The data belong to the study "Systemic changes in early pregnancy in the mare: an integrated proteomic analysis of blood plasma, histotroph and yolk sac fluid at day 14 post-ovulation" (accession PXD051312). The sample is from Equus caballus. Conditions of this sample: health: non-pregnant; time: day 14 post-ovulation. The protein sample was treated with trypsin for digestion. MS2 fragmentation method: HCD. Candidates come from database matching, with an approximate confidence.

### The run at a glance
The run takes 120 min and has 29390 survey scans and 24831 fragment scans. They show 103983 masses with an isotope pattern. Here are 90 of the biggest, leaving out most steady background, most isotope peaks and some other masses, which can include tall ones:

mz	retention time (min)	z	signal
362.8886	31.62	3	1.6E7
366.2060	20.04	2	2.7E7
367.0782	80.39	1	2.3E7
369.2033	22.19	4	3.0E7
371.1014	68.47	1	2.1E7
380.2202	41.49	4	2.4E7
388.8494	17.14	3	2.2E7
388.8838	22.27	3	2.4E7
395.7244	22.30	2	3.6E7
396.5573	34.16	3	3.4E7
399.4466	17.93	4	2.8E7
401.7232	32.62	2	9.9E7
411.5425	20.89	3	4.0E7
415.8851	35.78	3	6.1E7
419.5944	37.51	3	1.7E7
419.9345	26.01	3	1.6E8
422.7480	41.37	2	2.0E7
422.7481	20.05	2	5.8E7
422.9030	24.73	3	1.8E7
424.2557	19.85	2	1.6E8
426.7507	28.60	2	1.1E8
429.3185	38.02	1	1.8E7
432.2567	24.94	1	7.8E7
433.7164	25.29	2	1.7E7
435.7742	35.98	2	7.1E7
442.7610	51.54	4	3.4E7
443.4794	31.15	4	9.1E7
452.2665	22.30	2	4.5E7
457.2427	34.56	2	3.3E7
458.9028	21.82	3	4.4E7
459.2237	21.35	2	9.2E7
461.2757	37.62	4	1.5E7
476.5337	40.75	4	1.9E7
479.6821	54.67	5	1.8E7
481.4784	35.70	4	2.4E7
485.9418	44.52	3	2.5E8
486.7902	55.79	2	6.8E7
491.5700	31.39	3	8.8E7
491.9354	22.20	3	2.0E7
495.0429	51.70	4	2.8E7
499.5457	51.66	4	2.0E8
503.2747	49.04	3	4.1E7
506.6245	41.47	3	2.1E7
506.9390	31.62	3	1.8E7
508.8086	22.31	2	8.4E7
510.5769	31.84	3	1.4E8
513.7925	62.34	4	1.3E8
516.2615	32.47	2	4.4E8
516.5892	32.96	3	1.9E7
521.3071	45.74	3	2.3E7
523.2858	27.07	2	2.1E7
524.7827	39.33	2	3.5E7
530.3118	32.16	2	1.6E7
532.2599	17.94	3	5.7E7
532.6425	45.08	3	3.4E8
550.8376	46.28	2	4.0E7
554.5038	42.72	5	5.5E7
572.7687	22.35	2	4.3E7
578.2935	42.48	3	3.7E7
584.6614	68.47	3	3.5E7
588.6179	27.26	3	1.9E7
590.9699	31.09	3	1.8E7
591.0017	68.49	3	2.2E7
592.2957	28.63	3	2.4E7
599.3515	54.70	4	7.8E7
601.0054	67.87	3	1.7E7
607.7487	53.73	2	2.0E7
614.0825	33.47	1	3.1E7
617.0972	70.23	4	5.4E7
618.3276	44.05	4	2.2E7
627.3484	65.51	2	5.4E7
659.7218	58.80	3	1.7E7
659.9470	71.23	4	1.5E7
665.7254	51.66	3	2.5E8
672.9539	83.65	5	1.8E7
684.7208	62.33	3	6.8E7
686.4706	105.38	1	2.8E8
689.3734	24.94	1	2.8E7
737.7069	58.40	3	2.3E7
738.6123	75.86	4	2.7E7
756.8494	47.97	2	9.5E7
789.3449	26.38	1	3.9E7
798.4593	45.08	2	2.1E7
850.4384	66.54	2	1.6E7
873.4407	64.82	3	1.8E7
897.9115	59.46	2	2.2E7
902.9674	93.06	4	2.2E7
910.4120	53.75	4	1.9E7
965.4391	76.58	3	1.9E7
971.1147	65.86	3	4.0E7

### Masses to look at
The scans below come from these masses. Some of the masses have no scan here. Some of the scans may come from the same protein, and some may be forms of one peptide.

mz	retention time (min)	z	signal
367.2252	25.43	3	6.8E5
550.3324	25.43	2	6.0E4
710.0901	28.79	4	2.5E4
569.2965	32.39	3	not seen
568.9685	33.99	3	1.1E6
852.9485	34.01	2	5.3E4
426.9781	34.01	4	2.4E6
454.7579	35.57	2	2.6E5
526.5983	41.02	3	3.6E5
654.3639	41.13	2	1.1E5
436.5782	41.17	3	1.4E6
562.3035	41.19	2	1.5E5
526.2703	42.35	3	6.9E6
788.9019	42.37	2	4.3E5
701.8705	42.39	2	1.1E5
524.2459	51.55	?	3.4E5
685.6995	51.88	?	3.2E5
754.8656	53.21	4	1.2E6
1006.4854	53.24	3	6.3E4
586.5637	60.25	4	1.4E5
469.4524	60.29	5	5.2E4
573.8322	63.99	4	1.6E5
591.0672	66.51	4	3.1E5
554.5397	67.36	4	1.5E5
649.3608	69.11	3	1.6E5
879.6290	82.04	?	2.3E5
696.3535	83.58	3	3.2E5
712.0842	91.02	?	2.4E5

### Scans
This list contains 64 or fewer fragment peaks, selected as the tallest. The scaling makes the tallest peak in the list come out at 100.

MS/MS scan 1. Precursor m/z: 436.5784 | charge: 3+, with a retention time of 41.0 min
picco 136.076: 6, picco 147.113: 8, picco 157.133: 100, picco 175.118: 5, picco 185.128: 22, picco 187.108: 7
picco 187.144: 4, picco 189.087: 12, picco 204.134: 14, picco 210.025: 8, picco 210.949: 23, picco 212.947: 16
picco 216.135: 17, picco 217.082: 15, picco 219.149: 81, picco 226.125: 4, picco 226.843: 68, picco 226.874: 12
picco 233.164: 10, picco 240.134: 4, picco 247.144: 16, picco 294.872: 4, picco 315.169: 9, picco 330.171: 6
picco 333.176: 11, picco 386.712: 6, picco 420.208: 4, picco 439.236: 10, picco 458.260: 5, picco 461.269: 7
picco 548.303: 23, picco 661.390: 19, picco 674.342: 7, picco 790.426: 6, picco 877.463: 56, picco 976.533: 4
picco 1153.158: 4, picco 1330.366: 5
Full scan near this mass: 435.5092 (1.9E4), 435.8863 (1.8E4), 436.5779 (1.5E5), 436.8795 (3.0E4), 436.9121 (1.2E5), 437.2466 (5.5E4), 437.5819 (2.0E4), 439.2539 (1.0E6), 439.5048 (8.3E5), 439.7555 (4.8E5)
Ranked matches:
1) ALFVSELSKEGK	0.99
Ions assigned: 147.11 is y(1); 157.13 is a(2); 185.13 is b(2); 187.11 is y(2)-NH3; 189.09 is SE-CO internal; 204.13 is y(2); 216.14 is SK internal; 217.08 is SE internal; 219.15 is FV-CO internal; 247.14 is FV internal; 315.17 is y(3)-H2O; 333.18 is y(3); 386.71 is y(7)-H2O++; 439.24 is y(8)++; 458.26 is ELSK internal; 461.27 is y(4); 548.30 is y(5); 661.39 is y(6); 790.43 is y(7); 877.46 is y(8); 976.53 is y(9)

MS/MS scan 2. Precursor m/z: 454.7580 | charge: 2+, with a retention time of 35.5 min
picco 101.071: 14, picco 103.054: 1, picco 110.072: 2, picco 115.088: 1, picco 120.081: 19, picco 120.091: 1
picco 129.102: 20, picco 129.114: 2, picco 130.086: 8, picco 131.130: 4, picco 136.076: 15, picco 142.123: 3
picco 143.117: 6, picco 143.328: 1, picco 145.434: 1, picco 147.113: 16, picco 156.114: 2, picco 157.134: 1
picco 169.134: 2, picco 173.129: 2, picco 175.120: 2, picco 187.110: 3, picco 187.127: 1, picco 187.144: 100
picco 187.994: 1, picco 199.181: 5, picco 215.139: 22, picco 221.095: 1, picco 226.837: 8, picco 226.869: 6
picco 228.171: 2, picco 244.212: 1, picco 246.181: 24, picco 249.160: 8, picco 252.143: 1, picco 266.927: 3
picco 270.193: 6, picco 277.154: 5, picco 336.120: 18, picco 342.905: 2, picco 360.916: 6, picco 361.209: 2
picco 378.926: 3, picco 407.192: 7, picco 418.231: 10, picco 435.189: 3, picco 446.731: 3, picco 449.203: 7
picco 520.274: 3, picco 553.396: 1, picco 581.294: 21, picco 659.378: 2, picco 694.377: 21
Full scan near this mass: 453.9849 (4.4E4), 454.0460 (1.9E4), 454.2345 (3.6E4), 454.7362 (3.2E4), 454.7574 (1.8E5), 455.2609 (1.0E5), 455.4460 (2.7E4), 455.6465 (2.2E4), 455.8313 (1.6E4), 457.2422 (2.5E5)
Ranked matches:
1) TLIYGVN(deam)K	0.95
Ions assigned: 129.10 is y(1)-H2O; 130.09 is y(1)-NH3; 136.08 is immonium Y; 147.11 is y(1); 187.14 is a(2); 215.14 is b(2); 249.16 is IY-CO internal; 277.15 is IY internal; 361.21 is y(3); 418.23 is y(4); 435.19 is YGVN(deam) internal; 581.29 is y(5); 694.38 is y(6)

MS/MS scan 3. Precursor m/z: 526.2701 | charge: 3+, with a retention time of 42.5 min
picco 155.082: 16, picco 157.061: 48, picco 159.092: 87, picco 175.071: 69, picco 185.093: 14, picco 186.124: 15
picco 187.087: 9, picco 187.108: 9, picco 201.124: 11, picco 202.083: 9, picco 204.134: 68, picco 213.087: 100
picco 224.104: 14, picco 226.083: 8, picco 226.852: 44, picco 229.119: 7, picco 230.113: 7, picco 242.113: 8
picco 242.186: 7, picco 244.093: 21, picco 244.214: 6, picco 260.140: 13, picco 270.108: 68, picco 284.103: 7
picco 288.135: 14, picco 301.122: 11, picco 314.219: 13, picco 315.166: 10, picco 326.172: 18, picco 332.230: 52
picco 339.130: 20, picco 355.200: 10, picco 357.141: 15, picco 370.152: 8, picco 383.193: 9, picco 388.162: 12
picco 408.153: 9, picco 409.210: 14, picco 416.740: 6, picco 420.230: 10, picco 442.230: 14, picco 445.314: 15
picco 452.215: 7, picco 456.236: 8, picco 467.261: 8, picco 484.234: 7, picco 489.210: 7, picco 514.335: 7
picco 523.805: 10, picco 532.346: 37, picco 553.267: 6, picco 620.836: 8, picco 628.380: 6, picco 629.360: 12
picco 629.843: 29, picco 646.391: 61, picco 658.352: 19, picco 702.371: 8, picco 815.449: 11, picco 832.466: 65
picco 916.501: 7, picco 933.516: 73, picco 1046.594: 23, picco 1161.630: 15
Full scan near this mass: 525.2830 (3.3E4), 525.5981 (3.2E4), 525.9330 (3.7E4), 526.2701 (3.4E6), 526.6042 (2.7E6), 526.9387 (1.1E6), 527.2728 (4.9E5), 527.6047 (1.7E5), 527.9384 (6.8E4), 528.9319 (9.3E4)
Ranked matches:
1) SSSGPDLTWNSLKGK	0.99
Ions assigned: 155.08 is GP internal; 157.06 is b(2)-H2O; 159.09 is immonium W; 175.07 is b(2); 185.09 is PD-CO internal; 186.12 is y(2)-H2O; 187.11 is y(2)-NH3; 201.12 is SL internal; 202.08 is NS internal; 204.13 is y(2); 213.09 is PD internal; 224.10 is SGP-H2O internal; 229.12 is DL internal; 242.11 is SGP internal; 242.19 is LK internal; 244.09 is b(3)-H2O; 260.14 is TW-CO internal; 270.11 is GPD internal; 288.14 is TW internal; 314.22 is y(3)-H2O; 315.17 is NSL internal; 326.17 is PDL internal; 332.23 is y(3); 357.14 is SGPD internal; 370.15 is WNS-H2O internal; 383.19 is GPDL internal; 388.16 is WNS internal; 416.74 is y(7)++; 445.31 is y(4); 467.26 is y(8)++; 489.21 is TWNS internal; 514.34 is y(5)-H2O; 523.81 is y(9)++; 532.35 is y(5); 620.84 is y(11)-H2O++; 628.38 is y(6)-H2O; 629.36 is y(6)-NH3; 629.84 is y(11)++; 646.39 is y(6); 658.35 is y(12)++; 815.45 is y(7)-NH3; 832.47 is y(7); 933.52 is y(8); 1046.59 is y(9); 1161.63 is y(10)

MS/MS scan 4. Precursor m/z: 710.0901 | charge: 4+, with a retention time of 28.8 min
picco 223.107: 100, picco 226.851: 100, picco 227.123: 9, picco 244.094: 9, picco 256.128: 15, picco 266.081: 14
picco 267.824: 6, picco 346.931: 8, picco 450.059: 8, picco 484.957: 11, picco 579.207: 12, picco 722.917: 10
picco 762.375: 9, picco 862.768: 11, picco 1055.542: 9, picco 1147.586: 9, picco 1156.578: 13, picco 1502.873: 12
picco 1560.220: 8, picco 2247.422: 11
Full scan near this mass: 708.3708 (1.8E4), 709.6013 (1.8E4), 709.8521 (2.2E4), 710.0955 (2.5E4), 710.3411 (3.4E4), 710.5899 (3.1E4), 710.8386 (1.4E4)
Ranked matches: unidentified

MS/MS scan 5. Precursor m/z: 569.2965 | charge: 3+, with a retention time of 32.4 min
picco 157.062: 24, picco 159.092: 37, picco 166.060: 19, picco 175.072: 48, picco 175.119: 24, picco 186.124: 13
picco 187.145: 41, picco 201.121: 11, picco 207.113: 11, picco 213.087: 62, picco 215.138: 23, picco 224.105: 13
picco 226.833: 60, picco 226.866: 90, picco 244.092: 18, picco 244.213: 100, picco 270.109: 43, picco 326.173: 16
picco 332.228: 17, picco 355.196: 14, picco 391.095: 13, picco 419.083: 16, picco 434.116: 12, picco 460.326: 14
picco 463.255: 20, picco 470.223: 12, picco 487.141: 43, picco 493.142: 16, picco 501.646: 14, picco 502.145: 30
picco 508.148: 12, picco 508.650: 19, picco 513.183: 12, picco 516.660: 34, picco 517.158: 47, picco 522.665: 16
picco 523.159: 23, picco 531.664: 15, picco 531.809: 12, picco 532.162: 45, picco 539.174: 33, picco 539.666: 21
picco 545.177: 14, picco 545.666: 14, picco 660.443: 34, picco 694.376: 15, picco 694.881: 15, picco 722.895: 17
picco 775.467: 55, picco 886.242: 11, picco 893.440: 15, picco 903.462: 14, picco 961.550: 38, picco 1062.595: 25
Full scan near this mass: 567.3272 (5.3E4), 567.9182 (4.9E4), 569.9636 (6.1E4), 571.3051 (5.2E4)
Relative to scan 3, the neutral mass is about 129.08 Da heavier. The peaks in common include that scan's b(2). Moved by the same mass, divided by the ion's charge: that scan's y(6) to 775.47 (y(7) here), y(7) to 961.55 (y(8) here), y(8) to 1062.60 (y(9) here), y(8)++ to 531.81 (y(9)++ here), y(11)++ to 694.38 (y(12)++ here).
Ranked matches:
1) SSSGPDLTWN(deam)SLKGKK	0.99
Ions assigned: 157.06 is b(2)-H2O; 159.09 is immonium W; 175.07 is b(2); 244.09 is b(3)-H2O; 270.11 is GPD internal; 326.17 is PDL internal; 332.23 is y(3); 460.33 is y(4); 531.81 is y(9)++; 660.44 is y(6); 694.38 is y(12)++; 694.88 is y(12)++ M+1; 722.90 is y(13)++; 775.47 is y(7); 961.55 is y(8); 1062.60 is y(9)

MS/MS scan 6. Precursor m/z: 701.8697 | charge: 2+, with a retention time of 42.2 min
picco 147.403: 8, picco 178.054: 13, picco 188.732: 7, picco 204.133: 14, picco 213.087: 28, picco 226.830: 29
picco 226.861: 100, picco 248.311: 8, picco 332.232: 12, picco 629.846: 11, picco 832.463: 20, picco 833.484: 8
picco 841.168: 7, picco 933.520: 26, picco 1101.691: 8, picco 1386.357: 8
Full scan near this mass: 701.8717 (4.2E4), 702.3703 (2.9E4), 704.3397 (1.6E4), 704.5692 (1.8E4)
Against scan 3, this peptide measures about 174.06 Da lighter. Shared peaks include that scan's y(2), y(3), y(7), y(8) and y(11)++.
Ranked matches:
1) SGPDLTWNSLKGK	0.90
Ions assigned: 204.13 is y(2); 332.23 is y(3); 629.85 is y(11)++; 832.46 is y(7); 933.52 is y(8)

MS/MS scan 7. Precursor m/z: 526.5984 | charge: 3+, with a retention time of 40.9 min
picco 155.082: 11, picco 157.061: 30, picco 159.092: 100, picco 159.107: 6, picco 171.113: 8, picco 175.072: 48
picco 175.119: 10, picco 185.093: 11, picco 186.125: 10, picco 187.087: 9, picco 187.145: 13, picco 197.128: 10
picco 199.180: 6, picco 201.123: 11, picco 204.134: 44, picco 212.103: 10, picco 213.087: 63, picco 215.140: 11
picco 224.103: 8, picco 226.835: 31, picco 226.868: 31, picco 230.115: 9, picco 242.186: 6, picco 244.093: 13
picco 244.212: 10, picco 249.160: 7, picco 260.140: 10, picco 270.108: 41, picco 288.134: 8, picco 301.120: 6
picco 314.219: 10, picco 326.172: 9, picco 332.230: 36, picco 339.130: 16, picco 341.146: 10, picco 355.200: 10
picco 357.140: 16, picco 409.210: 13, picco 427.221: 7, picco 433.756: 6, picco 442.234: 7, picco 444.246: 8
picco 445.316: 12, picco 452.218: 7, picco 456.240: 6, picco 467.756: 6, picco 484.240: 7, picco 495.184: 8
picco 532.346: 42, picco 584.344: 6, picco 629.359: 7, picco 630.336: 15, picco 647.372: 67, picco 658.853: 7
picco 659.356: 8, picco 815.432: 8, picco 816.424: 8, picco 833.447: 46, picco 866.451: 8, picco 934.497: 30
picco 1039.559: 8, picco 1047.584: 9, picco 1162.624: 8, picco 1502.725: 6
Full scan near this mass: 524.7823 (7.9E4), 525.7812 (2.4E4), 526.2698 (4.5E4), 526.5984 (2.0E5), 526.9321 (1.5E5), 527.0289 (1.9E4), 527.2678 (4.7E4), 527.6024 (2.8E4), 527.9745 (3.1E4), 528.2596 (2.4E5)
Compared with scan 3, the neutral mass is about 0.98 Da heavier. Recurring here: that scan's b(2), y(2), y(3), y(4) and y(5). Moved by the same mass, divided by the ion's charge: that scan's y(6) to 647.37, y(7) to 833.45, y(8) to 934.50, y(8)++ to 467.76, y(9) to 1047.58.
Ranked matches:
1) SSSGPDLTWN(deam)SLKGK	0.99
Ions assigned: 155.08 is GP internal; 157.06 is b(2)-H2O; 159.09 is immonium W; 175.07 is b(2); 185.09 is PD-CO internal; 186.13 is y(2)-H2O; 187.15 is LT-CO internal; 197.13 is LT-H2O internal; 201.12 is SL internal; 204.13 is y(2); 213.09 is PD internal; 215.14 is LT internal; 242.19 is LK internal; 244.09 is b(3)-H2O; 260.14 is TW-CO internal; 270.11 is GPD internal; 288.13 is TW internal; 314.22 is y(3)-H2O; 326.17 is PDL internal; 332.23 is y(3); 357.14 is SGPD internal; 427.22 is PDLT internal; 444.25 is N(deam)SLK internal; 445.32 is y(4); 467.76 is y(8)++; 532.35 is y(5); 629.36 is y(6)-H2O; 630.34 is y(11)++; 647.37 is y(6); 658.85 is y(12)++; 659.36 is y(12)++ M+1; 816.42 is y(7)-NH3; 833.45 is y(7); 934.50 is y(8); 1047.58 is y(9); 1162.62 is y(10)

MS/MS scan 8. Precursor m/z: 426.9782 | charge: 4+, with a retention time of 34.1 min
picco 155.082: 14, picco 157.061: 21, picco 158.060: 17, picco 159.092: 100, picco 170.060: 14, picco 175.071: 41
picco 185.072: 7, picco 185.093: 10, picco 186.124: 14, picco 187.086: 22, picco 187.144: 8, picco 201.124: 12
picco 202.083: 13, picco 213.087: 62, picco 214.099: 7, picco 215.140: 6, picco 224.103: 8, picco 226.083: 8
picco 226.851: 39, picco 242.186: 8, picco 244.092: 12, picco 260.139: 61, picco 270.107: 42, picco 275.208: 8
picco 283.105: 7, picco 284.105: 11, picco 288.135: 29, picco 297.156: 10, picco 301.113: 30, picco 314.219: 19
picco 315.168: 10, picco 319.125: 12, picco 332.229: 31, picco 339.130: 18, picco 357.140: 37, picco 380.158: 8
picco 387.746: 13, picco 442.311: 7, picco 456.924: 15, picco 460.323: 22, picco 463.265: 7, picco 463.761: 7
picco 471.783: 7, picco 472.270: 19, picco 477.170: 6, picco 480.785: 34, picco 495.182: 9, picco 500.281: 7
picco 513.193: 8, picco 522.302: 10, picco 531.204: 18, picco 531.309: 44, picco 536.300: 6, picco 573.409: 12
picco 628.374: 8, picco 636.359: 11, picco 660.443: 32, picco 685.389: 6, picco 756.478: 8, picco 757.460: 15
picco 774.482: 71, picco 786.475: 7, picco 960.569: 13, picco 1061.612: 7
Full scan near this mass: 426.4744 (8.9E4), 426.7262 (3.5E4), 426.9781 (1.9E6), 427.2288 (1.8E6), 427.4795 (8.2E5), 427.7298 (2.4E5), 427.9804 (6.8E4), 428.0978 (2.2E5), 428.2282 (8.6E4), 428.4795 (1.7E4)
Relative to scan 5, the neutral mass is about 0.98 Da lighter. The peaks in common include that scan's b(2), y(3), y(4) and y(6). Moved by the same mass, divided by the ion's charge: that scan's y(7) to 774.48, y(8) to 960.57, y(9) to 1061.61, y(9)++ to 531.31.
Ranked matches:
1) SSSGPDLTWNSLKGKK	0.99
Ions assigned: 155.08 is GP internal; 157.06 is b(2)-H2O; 159.09 is immonium W; 175.07 is b(2); 185.09 is PD-CO internal; 186.12 is KG internal; 187.14 is LT-CO internal; 201.12 is SL internal; 202.08 is NS internal; 213.09 is PD internal; 215.14 is LT internal; 242.19 is LK internal; 244.09 is b(3)-H2O; 260.14 is TW-CO internal; 270.11 is GPD internal; 275.21 is y(2); 288.14 is TW internal; 297.16 is NSL-H2O internal; 301.11 is b(4)-H2O; 314.22 is y(3)-H2O; 315.17 is NSL internal; 319.13 is b(4); 332.23 is y(3); 357.14 is SGPD internal; 387.75 is y(7)++; 442.31 is y(4)-H2O; 460.32 is y(4); 471.78 is y(8)-H2O++; 472.27 is y(8)-NH3++; 480.79 is y(8)++; 513.19 is b(6)-H2O; 522.30 is y(9)-H2O++; 531.20 is b(6); 531.31 is y(9)++; 573.41 is y(5); 636.36 is y(11)-H2O++; 660.44 is y(6); 756.48 is y(7)-H2O; 757.46 is y(7)-NH3; 774.48 is y(7); 960.57 is y(8); 1061.61 is y(9)

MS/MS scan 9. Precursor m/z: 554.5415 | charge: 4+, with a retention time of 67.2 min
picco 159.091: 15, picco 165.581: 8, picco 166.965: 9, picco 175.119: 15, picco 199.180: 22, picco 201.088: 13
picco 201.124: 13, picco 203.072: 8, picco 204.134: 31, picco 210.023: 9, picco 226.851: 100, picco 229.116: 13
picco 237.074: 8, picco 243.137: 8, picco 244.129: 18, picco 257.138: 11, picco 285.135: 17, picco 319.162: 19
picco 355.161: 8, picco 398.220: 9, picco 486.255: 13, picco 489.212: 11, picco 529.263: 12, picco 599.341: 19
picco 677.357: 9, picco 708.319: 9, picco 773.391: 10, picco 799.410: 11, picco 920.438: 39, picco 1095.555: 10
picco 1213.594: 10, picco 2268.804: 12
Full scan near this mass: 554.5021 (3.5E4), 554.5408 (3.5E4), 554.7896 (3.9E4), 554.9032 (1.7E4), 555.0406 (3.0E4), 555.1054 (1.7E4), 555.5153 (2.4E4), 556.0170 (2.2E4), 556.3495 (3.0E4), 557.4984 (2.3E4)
Ranked matches:
1) KDLEIAEVLFHPNYNIN(deam)GK	0.98
Ions assigned: 204.13 is y(2); 244.13 is b(2); 319.16 is y(3); 398.22 is LFH internal; 486.26 is b(4); 489.21 is PNYN internal; 529.26 is y(9)++; 599.34 is b(5); 773.39 is y(13)++; 799.41 is b(7); 920.44 is y(8)

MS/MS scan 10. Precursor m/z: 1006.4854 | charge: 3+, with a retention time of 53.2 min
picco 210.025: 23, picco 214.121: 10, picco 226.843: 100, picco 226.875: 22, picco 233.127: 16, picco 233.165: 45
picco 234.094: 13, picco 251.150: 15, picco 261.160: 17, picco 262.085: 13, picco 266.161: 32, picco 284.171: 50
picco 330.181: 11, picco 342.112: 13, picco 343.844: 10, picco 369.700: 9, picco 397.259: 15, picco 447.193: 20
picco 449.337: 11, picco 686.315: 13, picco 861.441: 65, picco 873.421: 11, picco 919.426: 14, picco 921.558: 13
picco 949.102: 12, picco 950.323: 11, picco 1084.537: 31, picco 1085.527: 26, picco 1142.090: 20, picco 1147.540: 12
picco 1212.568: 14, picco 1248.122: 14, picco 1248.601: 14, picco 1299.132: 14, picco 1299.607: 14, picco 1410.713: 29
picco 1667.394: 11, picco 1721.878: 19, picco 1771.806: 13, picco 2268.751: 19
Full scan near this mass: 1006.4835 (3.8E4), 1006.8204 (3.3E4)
Ranked matches:
1) FLC(cam)TGGVNPYADPNTC(cam)RGDSGGPLIIHK isolated at M+1	0.60
2) FLC(cam)TGGVN(deam)PYADPNTC(cam)RGDSGGPLIIHK	0.25
Ions assigned (top candidate): 214.12 is GGV internal; 233.17 is a(2); 261.16 is b(2); 266.16 is y(2)-H2O; 284.17 is y(2); 397.26 is y(3); 447.19 is PYAD internal; 861.44 is y(16)++; 921.56 is y(9); 1084.54 is y(20)++; 1248.12 is y(24)++; 1721.88 is y(16)

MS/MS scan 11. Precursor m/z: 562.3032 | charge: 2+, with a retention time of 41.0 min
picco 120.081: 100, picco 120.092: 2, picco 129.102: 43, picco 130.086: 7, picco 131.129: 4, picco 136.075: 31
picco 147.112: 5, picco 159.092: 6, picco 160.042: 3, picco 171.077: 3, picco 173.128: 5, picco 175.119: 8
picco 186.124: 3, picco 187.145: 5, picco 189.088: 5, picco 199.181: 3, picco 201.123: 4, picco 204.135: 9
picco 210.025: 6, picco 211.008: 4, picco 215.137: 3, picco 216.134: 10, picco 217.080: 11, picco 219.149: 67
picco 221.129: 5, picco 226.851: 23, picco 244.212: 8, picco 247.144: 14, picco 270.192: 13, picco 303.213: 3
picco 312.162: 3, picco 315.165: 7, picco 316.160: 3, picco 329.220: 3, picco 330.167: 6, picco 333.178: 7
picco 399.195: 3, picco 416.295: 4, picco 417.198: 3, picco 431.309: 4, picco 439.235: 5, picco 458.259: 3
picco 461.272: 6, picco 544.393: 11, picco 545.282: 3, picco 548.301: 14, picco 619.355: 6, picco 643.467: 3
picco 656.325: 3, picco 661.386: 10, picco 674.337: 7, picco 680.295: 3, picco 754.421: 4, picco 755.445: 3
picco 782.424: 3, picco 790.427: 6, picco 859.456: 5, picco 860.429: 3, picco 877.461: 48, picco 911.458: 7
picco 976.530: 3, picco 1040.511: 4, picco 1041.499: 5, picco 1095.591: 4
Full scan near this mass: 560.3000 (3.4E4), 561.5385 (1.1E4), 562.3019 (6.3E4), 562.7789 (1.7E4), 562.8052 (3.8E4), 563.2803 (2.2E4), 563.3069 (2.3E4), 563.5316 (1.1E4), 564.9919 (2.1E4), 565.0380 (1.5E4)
Compared with scan 1, this peptide measures about 184.12 Da lighter. The two peak together, so the shorter may have broken off the longer in the ion source. Shared peaks include that scan's y(3), y(4), y(5), y(6), y(7), y(8), y(8)++ and y(9).
Ranked matches:
1) FVSELSKEGK	0.99
Ions assigned: 120.08 is immonium F; 129.10 is y(1)-H2O; 130.09 is y(1)-NH3; 147.11 is y(1); 173.13 is LS-CO internal; 186.12 is y(2)-H2O; 189.09 is SE-CO internal; 201.12 is LS internal; 204.14 is y(2); 216.13 is SK internal; 217.08 is SE internal; 219.15 is a(2); 247.14 is b(2); 315.17 is y(3)-H2O; 316.16 is b(3)-H2O; 329.22 is LSK internal; 330.17 is SEL internal; 333.18 is y(3); 417.20 is SELS internal; 439.24 is y(8)++; 458.26 is ELSK internal; 461.27 is y(4); 548.30 is y(5); 661.39 is y(6); 790.43 is y(7); 859.46 is y(8)-H2O; 860.43 is y(8)-NH3; 877.46 is y(8); 976.53 is y(9)

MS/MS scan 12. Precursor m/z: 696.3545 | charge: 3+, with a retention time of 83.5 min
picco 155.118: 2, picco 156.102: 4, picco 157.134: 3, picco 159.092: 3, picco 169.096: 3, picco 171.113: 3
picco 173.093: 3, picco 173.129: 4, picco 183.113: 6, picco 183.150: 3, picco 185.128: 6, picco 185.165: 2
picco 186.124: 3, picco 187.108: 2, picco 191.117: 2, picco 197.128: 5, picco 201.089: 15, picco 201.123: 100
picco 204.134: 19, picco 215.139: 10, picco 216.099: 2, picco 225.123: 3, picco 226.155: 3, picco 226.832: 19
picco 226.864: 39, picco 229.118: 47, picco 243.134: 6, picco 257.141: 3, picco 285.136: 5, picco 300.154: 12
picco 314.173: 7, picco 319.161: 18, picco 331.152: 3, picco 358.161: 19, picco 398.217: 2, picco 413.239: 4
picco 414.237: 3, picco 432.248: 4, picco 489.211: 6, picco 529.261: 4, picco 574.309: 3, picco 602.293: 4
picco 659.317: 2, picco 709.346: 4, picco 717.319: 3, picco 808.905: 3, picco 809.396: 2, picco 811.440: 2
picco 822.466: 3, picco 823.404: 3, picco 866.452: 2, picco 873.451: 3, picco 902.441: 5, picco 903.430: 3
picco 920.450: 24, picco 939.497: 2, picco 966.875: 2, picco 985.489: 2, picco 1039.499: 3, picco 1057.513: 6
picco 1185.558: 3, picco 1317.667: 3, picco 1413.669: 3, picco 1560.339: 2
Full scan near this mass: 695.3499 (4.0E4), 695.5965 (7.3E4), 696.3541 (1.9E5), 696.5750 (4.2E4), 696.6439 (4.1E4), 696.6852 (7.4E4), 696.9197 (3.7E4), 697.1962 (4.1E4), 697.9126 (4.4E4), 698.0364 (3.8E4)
Relative to scan 9, the neutral mass is about 128.10 Da lighter. Recurring here: that scan's y(2), y(3), y(8) and y(9)++. Moved by the same mass: scan 9's b(4) to 358.16 (b(3) here).
Ranked matches:
1) DLEIAEVLFHPNYNIN(deam)GK	0.99
Ions assigned: 157.13 is IA-CO internal; 173.09 is AE-CO internal; 185.13 is IA internal; 186.12 is y(2)-H2O; 187.11 is y(2)-NH3; 201.09 is AE internal; 201.12 is a(2); 204.13 is y(2); 215.14 is LE-CO internal; 225.12 is LE-H2O internal; 229.12 is b(2); 243.13 is LE internal; 257.14 is FH-CO internal; 285.14 is FH internal; 300.15 is AEV internal; 314.17 is EIA internal; 319.16 is y(3); 358.16 is b(3); 398.22 is LFH internal; 413.24 is IAEV internal; 414.24 is y(4)-H2O; 432.25 is y(4); 489.21 is PNYN internal; 529.26 is y(9)++; 602.29 is PNYNI internal; 709.35 is y(6); 717.32 is PNYNIN(deam) internal; 808.91 is y(14)++; 823.40 is y(7); 903.43 is y(8)-NH3; 920.45 is y(8); 1057.51 is y(9); 1317.67 is y(11)

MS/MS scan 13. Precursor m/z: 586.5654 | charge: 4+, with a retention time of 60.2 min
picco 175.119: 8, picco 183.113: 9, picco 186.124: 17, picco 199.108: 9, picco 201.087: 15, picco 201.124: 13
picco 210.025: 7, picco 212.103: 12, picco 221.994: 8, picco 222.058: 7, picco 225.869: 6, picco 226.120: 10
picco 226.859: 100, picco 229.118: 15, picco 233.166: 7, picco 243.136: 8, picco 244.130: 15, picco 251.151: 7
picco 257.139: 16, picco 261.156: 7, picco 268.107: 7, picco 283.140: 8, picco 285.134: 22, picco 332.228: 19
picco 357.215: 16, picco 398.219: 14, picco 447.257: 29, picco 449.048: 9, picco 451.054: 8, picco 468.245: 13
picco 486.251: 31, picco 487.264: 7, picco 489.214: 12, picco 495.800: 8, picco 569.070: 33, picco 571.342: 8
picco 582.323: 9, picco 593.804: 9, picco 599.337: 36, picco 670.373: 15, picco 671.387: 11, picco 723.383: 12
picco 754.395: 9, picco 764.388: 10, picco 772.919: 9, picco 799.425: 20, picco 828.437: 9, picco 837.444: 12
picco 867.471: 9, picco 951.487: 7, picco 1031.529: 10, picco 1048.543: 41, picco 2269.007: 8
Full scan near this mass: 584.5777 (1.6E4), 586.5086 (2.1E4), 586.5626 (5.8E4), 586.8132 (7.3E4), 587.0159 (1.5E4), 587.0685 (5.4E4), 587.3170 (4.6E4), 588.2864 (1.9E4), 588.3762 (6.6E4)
Relative to scan 9, the neutral mass is about 128.10 Da heavier. Shared peaks include scan 9's b(2), b(4), b(5) and b(7). Shifted by that mass: scan 9's y(2) to 332.23 (y(3) here), y(3) to 447.26 (y(4) here), y(8) to 1048.54 (y(9) here).
Ranked matches:
1) KDLEIAEVLFHPNYNIN(deam)GKK	0.98
Ions assigned: 186.12 is GK internal; 201.09 is AE internal; 201.12 is DL-CO internal; 212.10 is PN internal; 226.12 is b(2)-H2O; 229.12 is DL internal; 243.14 is LE internal; 244.13 is b(2); 257.14 is FH-CO internal; 285.13 is FH internal; 332.23 is y(3); 357.22 is b(3); 398.22 is LFH internal; 447.26 is y(4); 468.25 is b(4)-H2O; 486.25 is b(4); 571.34 is a(5); 582.32 is b(5)-NH3; 599.34 is b(5); 670.37 is b(6); 723.38 is y(12)++; 764.39 is y(13)-NH3++; 772.92 is y(13)++; 799.43 is b(7); 828.44 is y(14)-H2O++; 837.44 is y(7); 951.49 is y(8); 1031.53 is y(9)-NH3; 1048.54 is y(9)

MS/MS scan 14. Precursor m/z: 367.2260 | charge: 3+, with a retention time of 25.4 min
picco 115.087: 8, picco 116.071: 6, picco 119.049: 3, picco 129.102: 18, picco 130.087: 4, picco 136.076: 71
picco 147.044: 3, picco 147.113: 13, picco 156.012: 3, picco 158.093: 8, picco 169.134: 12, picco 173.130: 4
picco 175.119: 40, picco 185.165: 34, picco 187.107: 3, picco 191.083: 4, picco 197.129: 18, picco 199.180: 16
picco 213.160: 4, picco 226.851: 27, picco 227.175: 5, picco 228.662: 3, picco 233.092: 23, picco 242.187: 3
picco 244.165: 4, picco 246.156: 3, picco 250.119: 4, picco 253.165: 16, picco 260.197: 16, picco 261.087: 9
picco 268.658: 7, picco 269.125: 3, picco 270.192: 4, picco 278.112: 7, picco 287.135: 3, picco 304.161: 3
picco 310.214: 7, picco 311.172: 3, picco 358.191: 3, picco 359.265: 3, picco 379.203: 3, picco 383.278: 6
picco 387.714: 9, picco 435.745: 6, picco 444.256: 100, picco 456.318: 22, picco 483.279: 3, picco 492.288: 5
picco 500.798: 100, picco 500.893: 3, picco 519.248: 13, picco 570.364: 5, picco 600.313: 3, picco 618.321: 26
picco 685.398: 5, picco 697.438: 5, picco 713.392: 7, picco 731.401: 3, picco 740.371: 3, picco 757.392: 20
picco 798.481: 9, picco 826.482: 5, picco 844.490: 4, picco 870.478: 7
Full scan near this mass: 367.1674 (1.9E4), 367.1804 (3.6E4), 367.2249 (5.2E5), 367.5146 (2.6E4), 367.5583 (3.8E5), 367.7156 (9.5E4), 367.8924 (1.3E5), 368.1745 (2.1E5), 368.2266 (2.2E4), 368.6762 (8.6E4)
Ranked matches:
1) VLIRVSQER	0.99
Ions assigned: 158.09 is y(1)-NH3; 175.12 is y(1); 185.17 is a(2); 187.11 is VS internal; 199.18 is LI-CO internal; 213.16 is b(2); 227.18 is LI internal; 270.19 is IR internal; 287.14 is y(2)-NH3; 304.16 is y(2); 379.20 is y(6)-NH3++; 383.28 is LIR internal; 387.71 is y(6)++; 435.75 is y(7)-NH3++; 444.26 is y(7)++; 492.29 is y(8)-NH3++; 500.80 is y(8)++; 519.25 is y(4); 600.31 is y(5)-H2O; 618.32 is y(5); 757.39 is y(6)-NH3; 870.48 is y(7)-NH3

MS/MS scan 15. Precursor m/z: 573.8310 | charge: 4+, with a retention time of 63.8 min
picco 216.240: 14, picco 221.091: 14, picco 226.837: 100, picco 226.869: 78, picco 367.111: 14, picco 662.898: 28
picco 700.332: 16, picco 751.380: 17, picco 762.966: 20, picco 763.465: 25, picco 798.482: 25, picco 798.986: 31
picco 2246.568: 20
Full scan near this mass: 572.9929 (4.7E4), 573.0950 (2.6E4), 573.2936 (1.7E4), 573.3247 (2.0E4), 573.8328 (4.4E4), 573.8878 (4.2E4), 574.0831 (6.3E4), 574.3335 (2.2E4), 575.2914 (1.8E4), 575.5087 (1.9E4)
Ranked matches:
1) YGLVTYATVPKVLIRVSQER	0.60
Ions assigned: 221.09 is b(2); 662.90 is y(11)++; 762.97 is y(13)++; 763.47 is y(13)++ M+1; 798.48 is y(14)++; 798.99 is y(14)++ M+1

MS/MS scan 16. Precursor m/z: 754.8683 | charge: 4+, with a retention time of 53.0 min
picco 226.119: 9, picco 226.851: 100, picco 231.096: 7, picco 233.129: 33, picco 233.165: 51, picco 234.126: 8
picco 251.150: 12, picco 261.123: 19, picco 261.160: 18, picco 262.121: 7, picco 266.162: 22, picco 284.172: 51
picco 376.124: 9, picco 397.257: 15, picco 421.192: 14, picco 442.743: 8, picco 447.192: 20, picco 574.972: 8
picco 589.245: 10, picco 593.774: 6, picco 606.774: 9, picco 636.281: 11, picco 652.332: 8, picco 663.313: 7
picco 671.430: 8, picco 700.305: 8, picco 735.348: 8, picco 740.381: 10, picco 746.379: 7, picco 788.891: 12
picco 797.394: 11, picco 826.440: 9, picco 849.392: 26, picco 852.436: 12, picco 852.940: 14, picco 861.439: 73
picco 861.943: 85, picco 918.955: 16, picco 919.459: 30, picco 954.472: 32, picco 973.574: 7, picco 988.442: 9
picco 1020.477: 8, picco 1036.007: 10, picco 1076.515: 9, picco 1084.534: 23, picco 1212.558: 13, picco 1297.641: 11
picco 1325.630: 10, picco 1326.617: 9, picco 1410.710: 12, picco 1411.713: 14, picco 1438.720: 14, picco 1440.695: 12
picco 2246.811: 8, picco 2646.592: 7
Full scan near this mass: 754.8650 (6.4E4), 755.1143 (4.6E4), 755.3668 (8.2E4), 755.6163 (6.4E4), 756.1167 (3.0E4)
Ranked matches:
1) FLC(cam)TGGVNPYADPNTC(cam)RGDSGGPLIIHK	0.90
Ions assigned: 233.17 is a(2); 261.16 is b(2); 266.16 is y(2)-H2O; 284.17 is y(2); 397.26 is y(3); 421.19 is b(3); 636.28 is b(6); 735.35 is b(7); 849.39 is b(8); 852.44 is y(16)-H2O++; 852.94 is y(16)-H2O++ M+1; 861.44 is y(16)++; 861.94 is y(16)++ M+1; 918.96 is y(17)++; 919.46 is y(17)++ M+1; 954.47 is y(18)++; 1036.01 is y(19)++; 1084.53 is y(20)++

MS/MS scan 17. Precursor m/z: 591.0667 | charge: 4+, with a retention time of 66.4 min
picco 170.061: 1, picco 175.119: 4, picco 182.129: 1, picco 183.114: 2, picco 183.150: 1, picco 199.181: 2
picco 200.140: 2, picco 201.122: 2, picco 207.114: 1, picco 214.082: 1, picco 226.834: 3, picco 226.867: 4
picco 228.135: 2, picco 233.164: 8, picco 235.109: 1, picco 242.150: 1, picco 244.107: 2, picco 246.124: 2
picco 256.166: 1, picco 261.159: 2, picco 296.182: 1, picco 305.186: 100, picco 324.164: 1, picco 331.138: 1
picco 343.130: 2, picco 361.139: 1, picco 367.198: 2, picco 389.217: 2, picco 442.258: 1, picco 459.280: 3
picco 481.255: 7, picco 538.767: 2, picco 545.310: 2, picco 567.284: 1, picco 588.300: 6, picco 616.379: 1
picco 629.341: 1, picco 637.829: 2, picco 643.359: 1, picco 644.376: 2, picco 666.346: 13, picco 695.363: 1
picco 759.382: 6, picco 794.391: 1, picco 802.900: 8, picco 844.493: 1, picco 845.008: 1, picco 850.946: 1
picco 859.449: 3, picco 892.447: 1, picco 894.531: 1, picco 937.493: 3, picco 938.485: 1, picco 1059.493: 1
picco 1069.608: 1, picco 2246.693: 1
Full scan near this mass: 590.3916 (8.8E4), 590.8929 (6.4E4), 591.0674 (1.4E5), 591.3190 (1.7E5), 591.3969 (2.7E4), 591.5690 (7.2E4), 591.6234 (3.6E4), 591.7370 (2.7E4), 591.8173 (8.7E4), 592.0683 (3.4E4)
Ranked matches:
1) FIQVGVISWGVVDVC(cam)KDQRR	0.99
Ions assigned: 175.12 is y(1); 233.16 is a(2); 256.17 is VGV internal; 261.16 is b(2); 331.14 is SWG internal; 389.22 is b(3); 442.26 is y(3)-NH3; 459.28 is y(3); 481.26 is y(7)++; 538.77 is y(8)++; 545.31 is b(5); 588.30 is y(9)++; 616.38 is a(6); 637.83 is y(10)++; 644.38 is b(6); 666.35 is y(11)++; 759.38 is y(12)++; 794.39 is y(13)-NH3++; 802.90 is y(13)++; 844.49 is b(8); 859.45 is y(14)++; 937.49 is y(16)++; 1059.49 is y(8)-NH3

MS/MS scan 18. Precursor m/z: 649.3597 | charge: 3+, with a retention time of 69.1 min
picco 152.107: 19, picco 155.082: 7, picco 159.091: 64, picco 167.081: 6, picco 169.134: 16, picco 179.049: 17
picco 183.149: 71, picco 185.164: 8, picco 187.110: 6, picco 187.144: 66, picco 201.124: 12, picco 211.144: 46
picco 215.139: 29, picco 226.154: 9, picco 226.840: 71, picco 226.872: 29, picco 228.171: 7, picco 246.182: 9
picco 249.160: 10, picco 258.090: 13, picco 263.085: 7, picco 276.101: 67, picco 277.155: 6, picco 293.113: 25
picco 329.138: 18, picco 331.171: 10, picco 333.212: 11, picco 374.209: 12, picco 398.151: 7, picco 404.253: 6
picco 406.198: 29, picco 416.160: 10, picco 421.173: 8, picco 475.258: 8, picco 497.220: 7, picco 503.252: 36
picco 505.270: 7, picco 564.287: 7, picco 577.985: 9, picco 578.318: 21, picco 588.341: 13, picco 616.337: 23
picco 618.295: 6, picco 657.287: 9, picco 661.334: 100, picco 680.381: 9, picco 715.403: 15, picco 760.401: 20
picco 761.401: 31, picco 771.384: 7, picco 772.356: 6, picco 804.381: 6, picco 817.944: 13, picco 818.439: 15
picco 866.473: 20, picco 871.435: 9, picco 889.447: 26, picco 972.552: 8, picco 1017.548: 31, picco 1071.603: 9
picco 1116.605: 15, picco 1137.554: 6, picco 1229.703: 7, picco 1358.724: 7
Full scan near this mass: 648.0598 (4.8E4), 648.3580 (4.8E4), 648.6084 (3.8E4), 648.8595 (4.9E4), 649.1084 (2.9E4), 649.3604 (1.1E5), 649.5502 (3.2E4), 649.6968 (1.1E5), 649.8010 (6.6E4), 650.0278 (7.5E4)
Ranked matches:
1) LTPLYELVKEVPC(cam)ASVK	0.99
Ions assigned: 187.14 is a(2); 215.14 is b(2); 228.17 is y(2)-H2O; 246.18 is y(2); 331.17 is y(6)++; 333.21 is y(3); 374.21 is PLY internal; 404.25 is y(4); 406.20 is LYE internal; 416.16 is PC(cam)AS internal; 475.26 is TPLY internal; 503.25 is PLYE internal; 505.27 is YELV internal; 564.29 is y(5); 577.99 is y(15)+++; 588.34 is b(5); 616.34 is PLYEL internal; 661.33 is y(6); 715.40 is PLYELV internal; 760.40 is y(7); 761.40 is y(13)++; 817.94 is y(14)++; 818.44 is y(14)++ M+1; 866.47 is y(15)++; 871.44 is y(8)-H2O; 889.45 is y(8); 1017.55 is y(9); 1116.61 is y(10); 1229.70 is y(11); 1358.72 is y(12)

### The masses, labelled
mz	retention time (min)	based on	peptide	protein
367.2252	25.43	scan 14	VLIRVSQER	CFB
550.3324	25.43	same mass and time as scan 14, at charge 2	VLIRVSQER	CFB
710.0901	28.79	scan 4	unassigned	-
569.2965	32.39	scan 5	SSSGPDLTWN(deam)SLKGKK	Transferrin (Q9TQW8)
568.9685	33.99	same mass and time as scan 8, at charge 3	SSSGPDLTWNSLKGKK	Transferrin (Q9TQW8)
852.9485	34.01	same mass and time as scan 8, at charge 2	SSSGPDLTWNSLKGKK	Transferrin (Q9TQW8)
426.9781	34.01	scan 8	SSSGPDLTWNSLKGKK	Transferrin (Q9TQW8)
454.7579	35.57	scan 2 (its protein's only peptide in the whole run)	TLIYGVN(deam)K	IGL (rests on one peptide)
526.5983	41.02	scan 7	SSSGPDLTWN(deam)SLKGK	Transferrin (Q9TQW8)
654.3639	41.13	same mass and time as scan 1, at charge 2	ALFVSELSKEGK	CFB
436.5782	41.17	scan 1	ALFVSELSKEGK	CFB
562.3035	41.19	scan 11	FVSELSKEGK	CFB
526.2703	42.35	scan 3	SSSGPDLTWNSLKGK	Transferrin (Q9TQW8)
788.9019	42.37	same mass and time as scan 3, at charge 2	SSSGPDLTWNSLKGK	Transferrin (Q9TQW8)
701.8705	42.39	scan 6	SGPDLTWNSLKGK	Transferrin (Q9TQW8)
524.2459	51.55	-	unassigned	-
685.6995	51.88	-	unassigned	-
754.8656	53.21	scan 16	FLC(cam)TGGVNPYADPNTC(cam)RGDSGGPLIIHK	CFB
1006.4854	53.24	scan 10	FLC(cam)TGGVNPYADPNTC(cam)RGDSGGPLIIHK isolated at M+1 (uncertain)	CFB
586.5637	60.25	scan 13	KDLEIAEVLFHPNYNIN(deam)GKK	CFB
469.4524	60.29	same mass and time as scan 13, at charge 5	KDLEIAEVLFHPNYNIN(deam)GKK	CFB
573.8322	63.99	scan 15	YGLVTYATVPKVLIRVSQER (uncertain)	CFB, if the peptide is right
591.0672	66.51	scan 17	FIQVGVISWGVVDVC(cam)KDQRR	CFB
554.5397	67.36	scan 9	KDLEIAEVLFHPNYNIN(deam)GK	CFB
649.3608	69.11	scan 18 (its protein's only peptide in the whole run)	LTPLYELVKEVPC(cam)ASVK	Complement component C7 (A0A9L0TLN0) (rests on one peptide)
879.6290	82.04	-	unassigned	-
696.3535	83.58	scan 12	DLEIAEVLFHPNYNIN(deam)GK	CFB
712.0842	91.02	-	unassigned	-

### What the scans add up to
- Scans 1, 9, 10, 11, 12, 13, 14, 16 and 17: 8 peptides of Complement factor B (CFB, A0A3Q2IDD2). These scans cover residues 320-328, 546-565, 630-641, 684-711 and 715-734 of its 768 residues. Scan 15 may belong here too.
- Scans 3, 5, 6, 7 and 8: 3 peptides of Transferrin (Q9TQW8). These scans cover residues 9-24 of its 52 residues.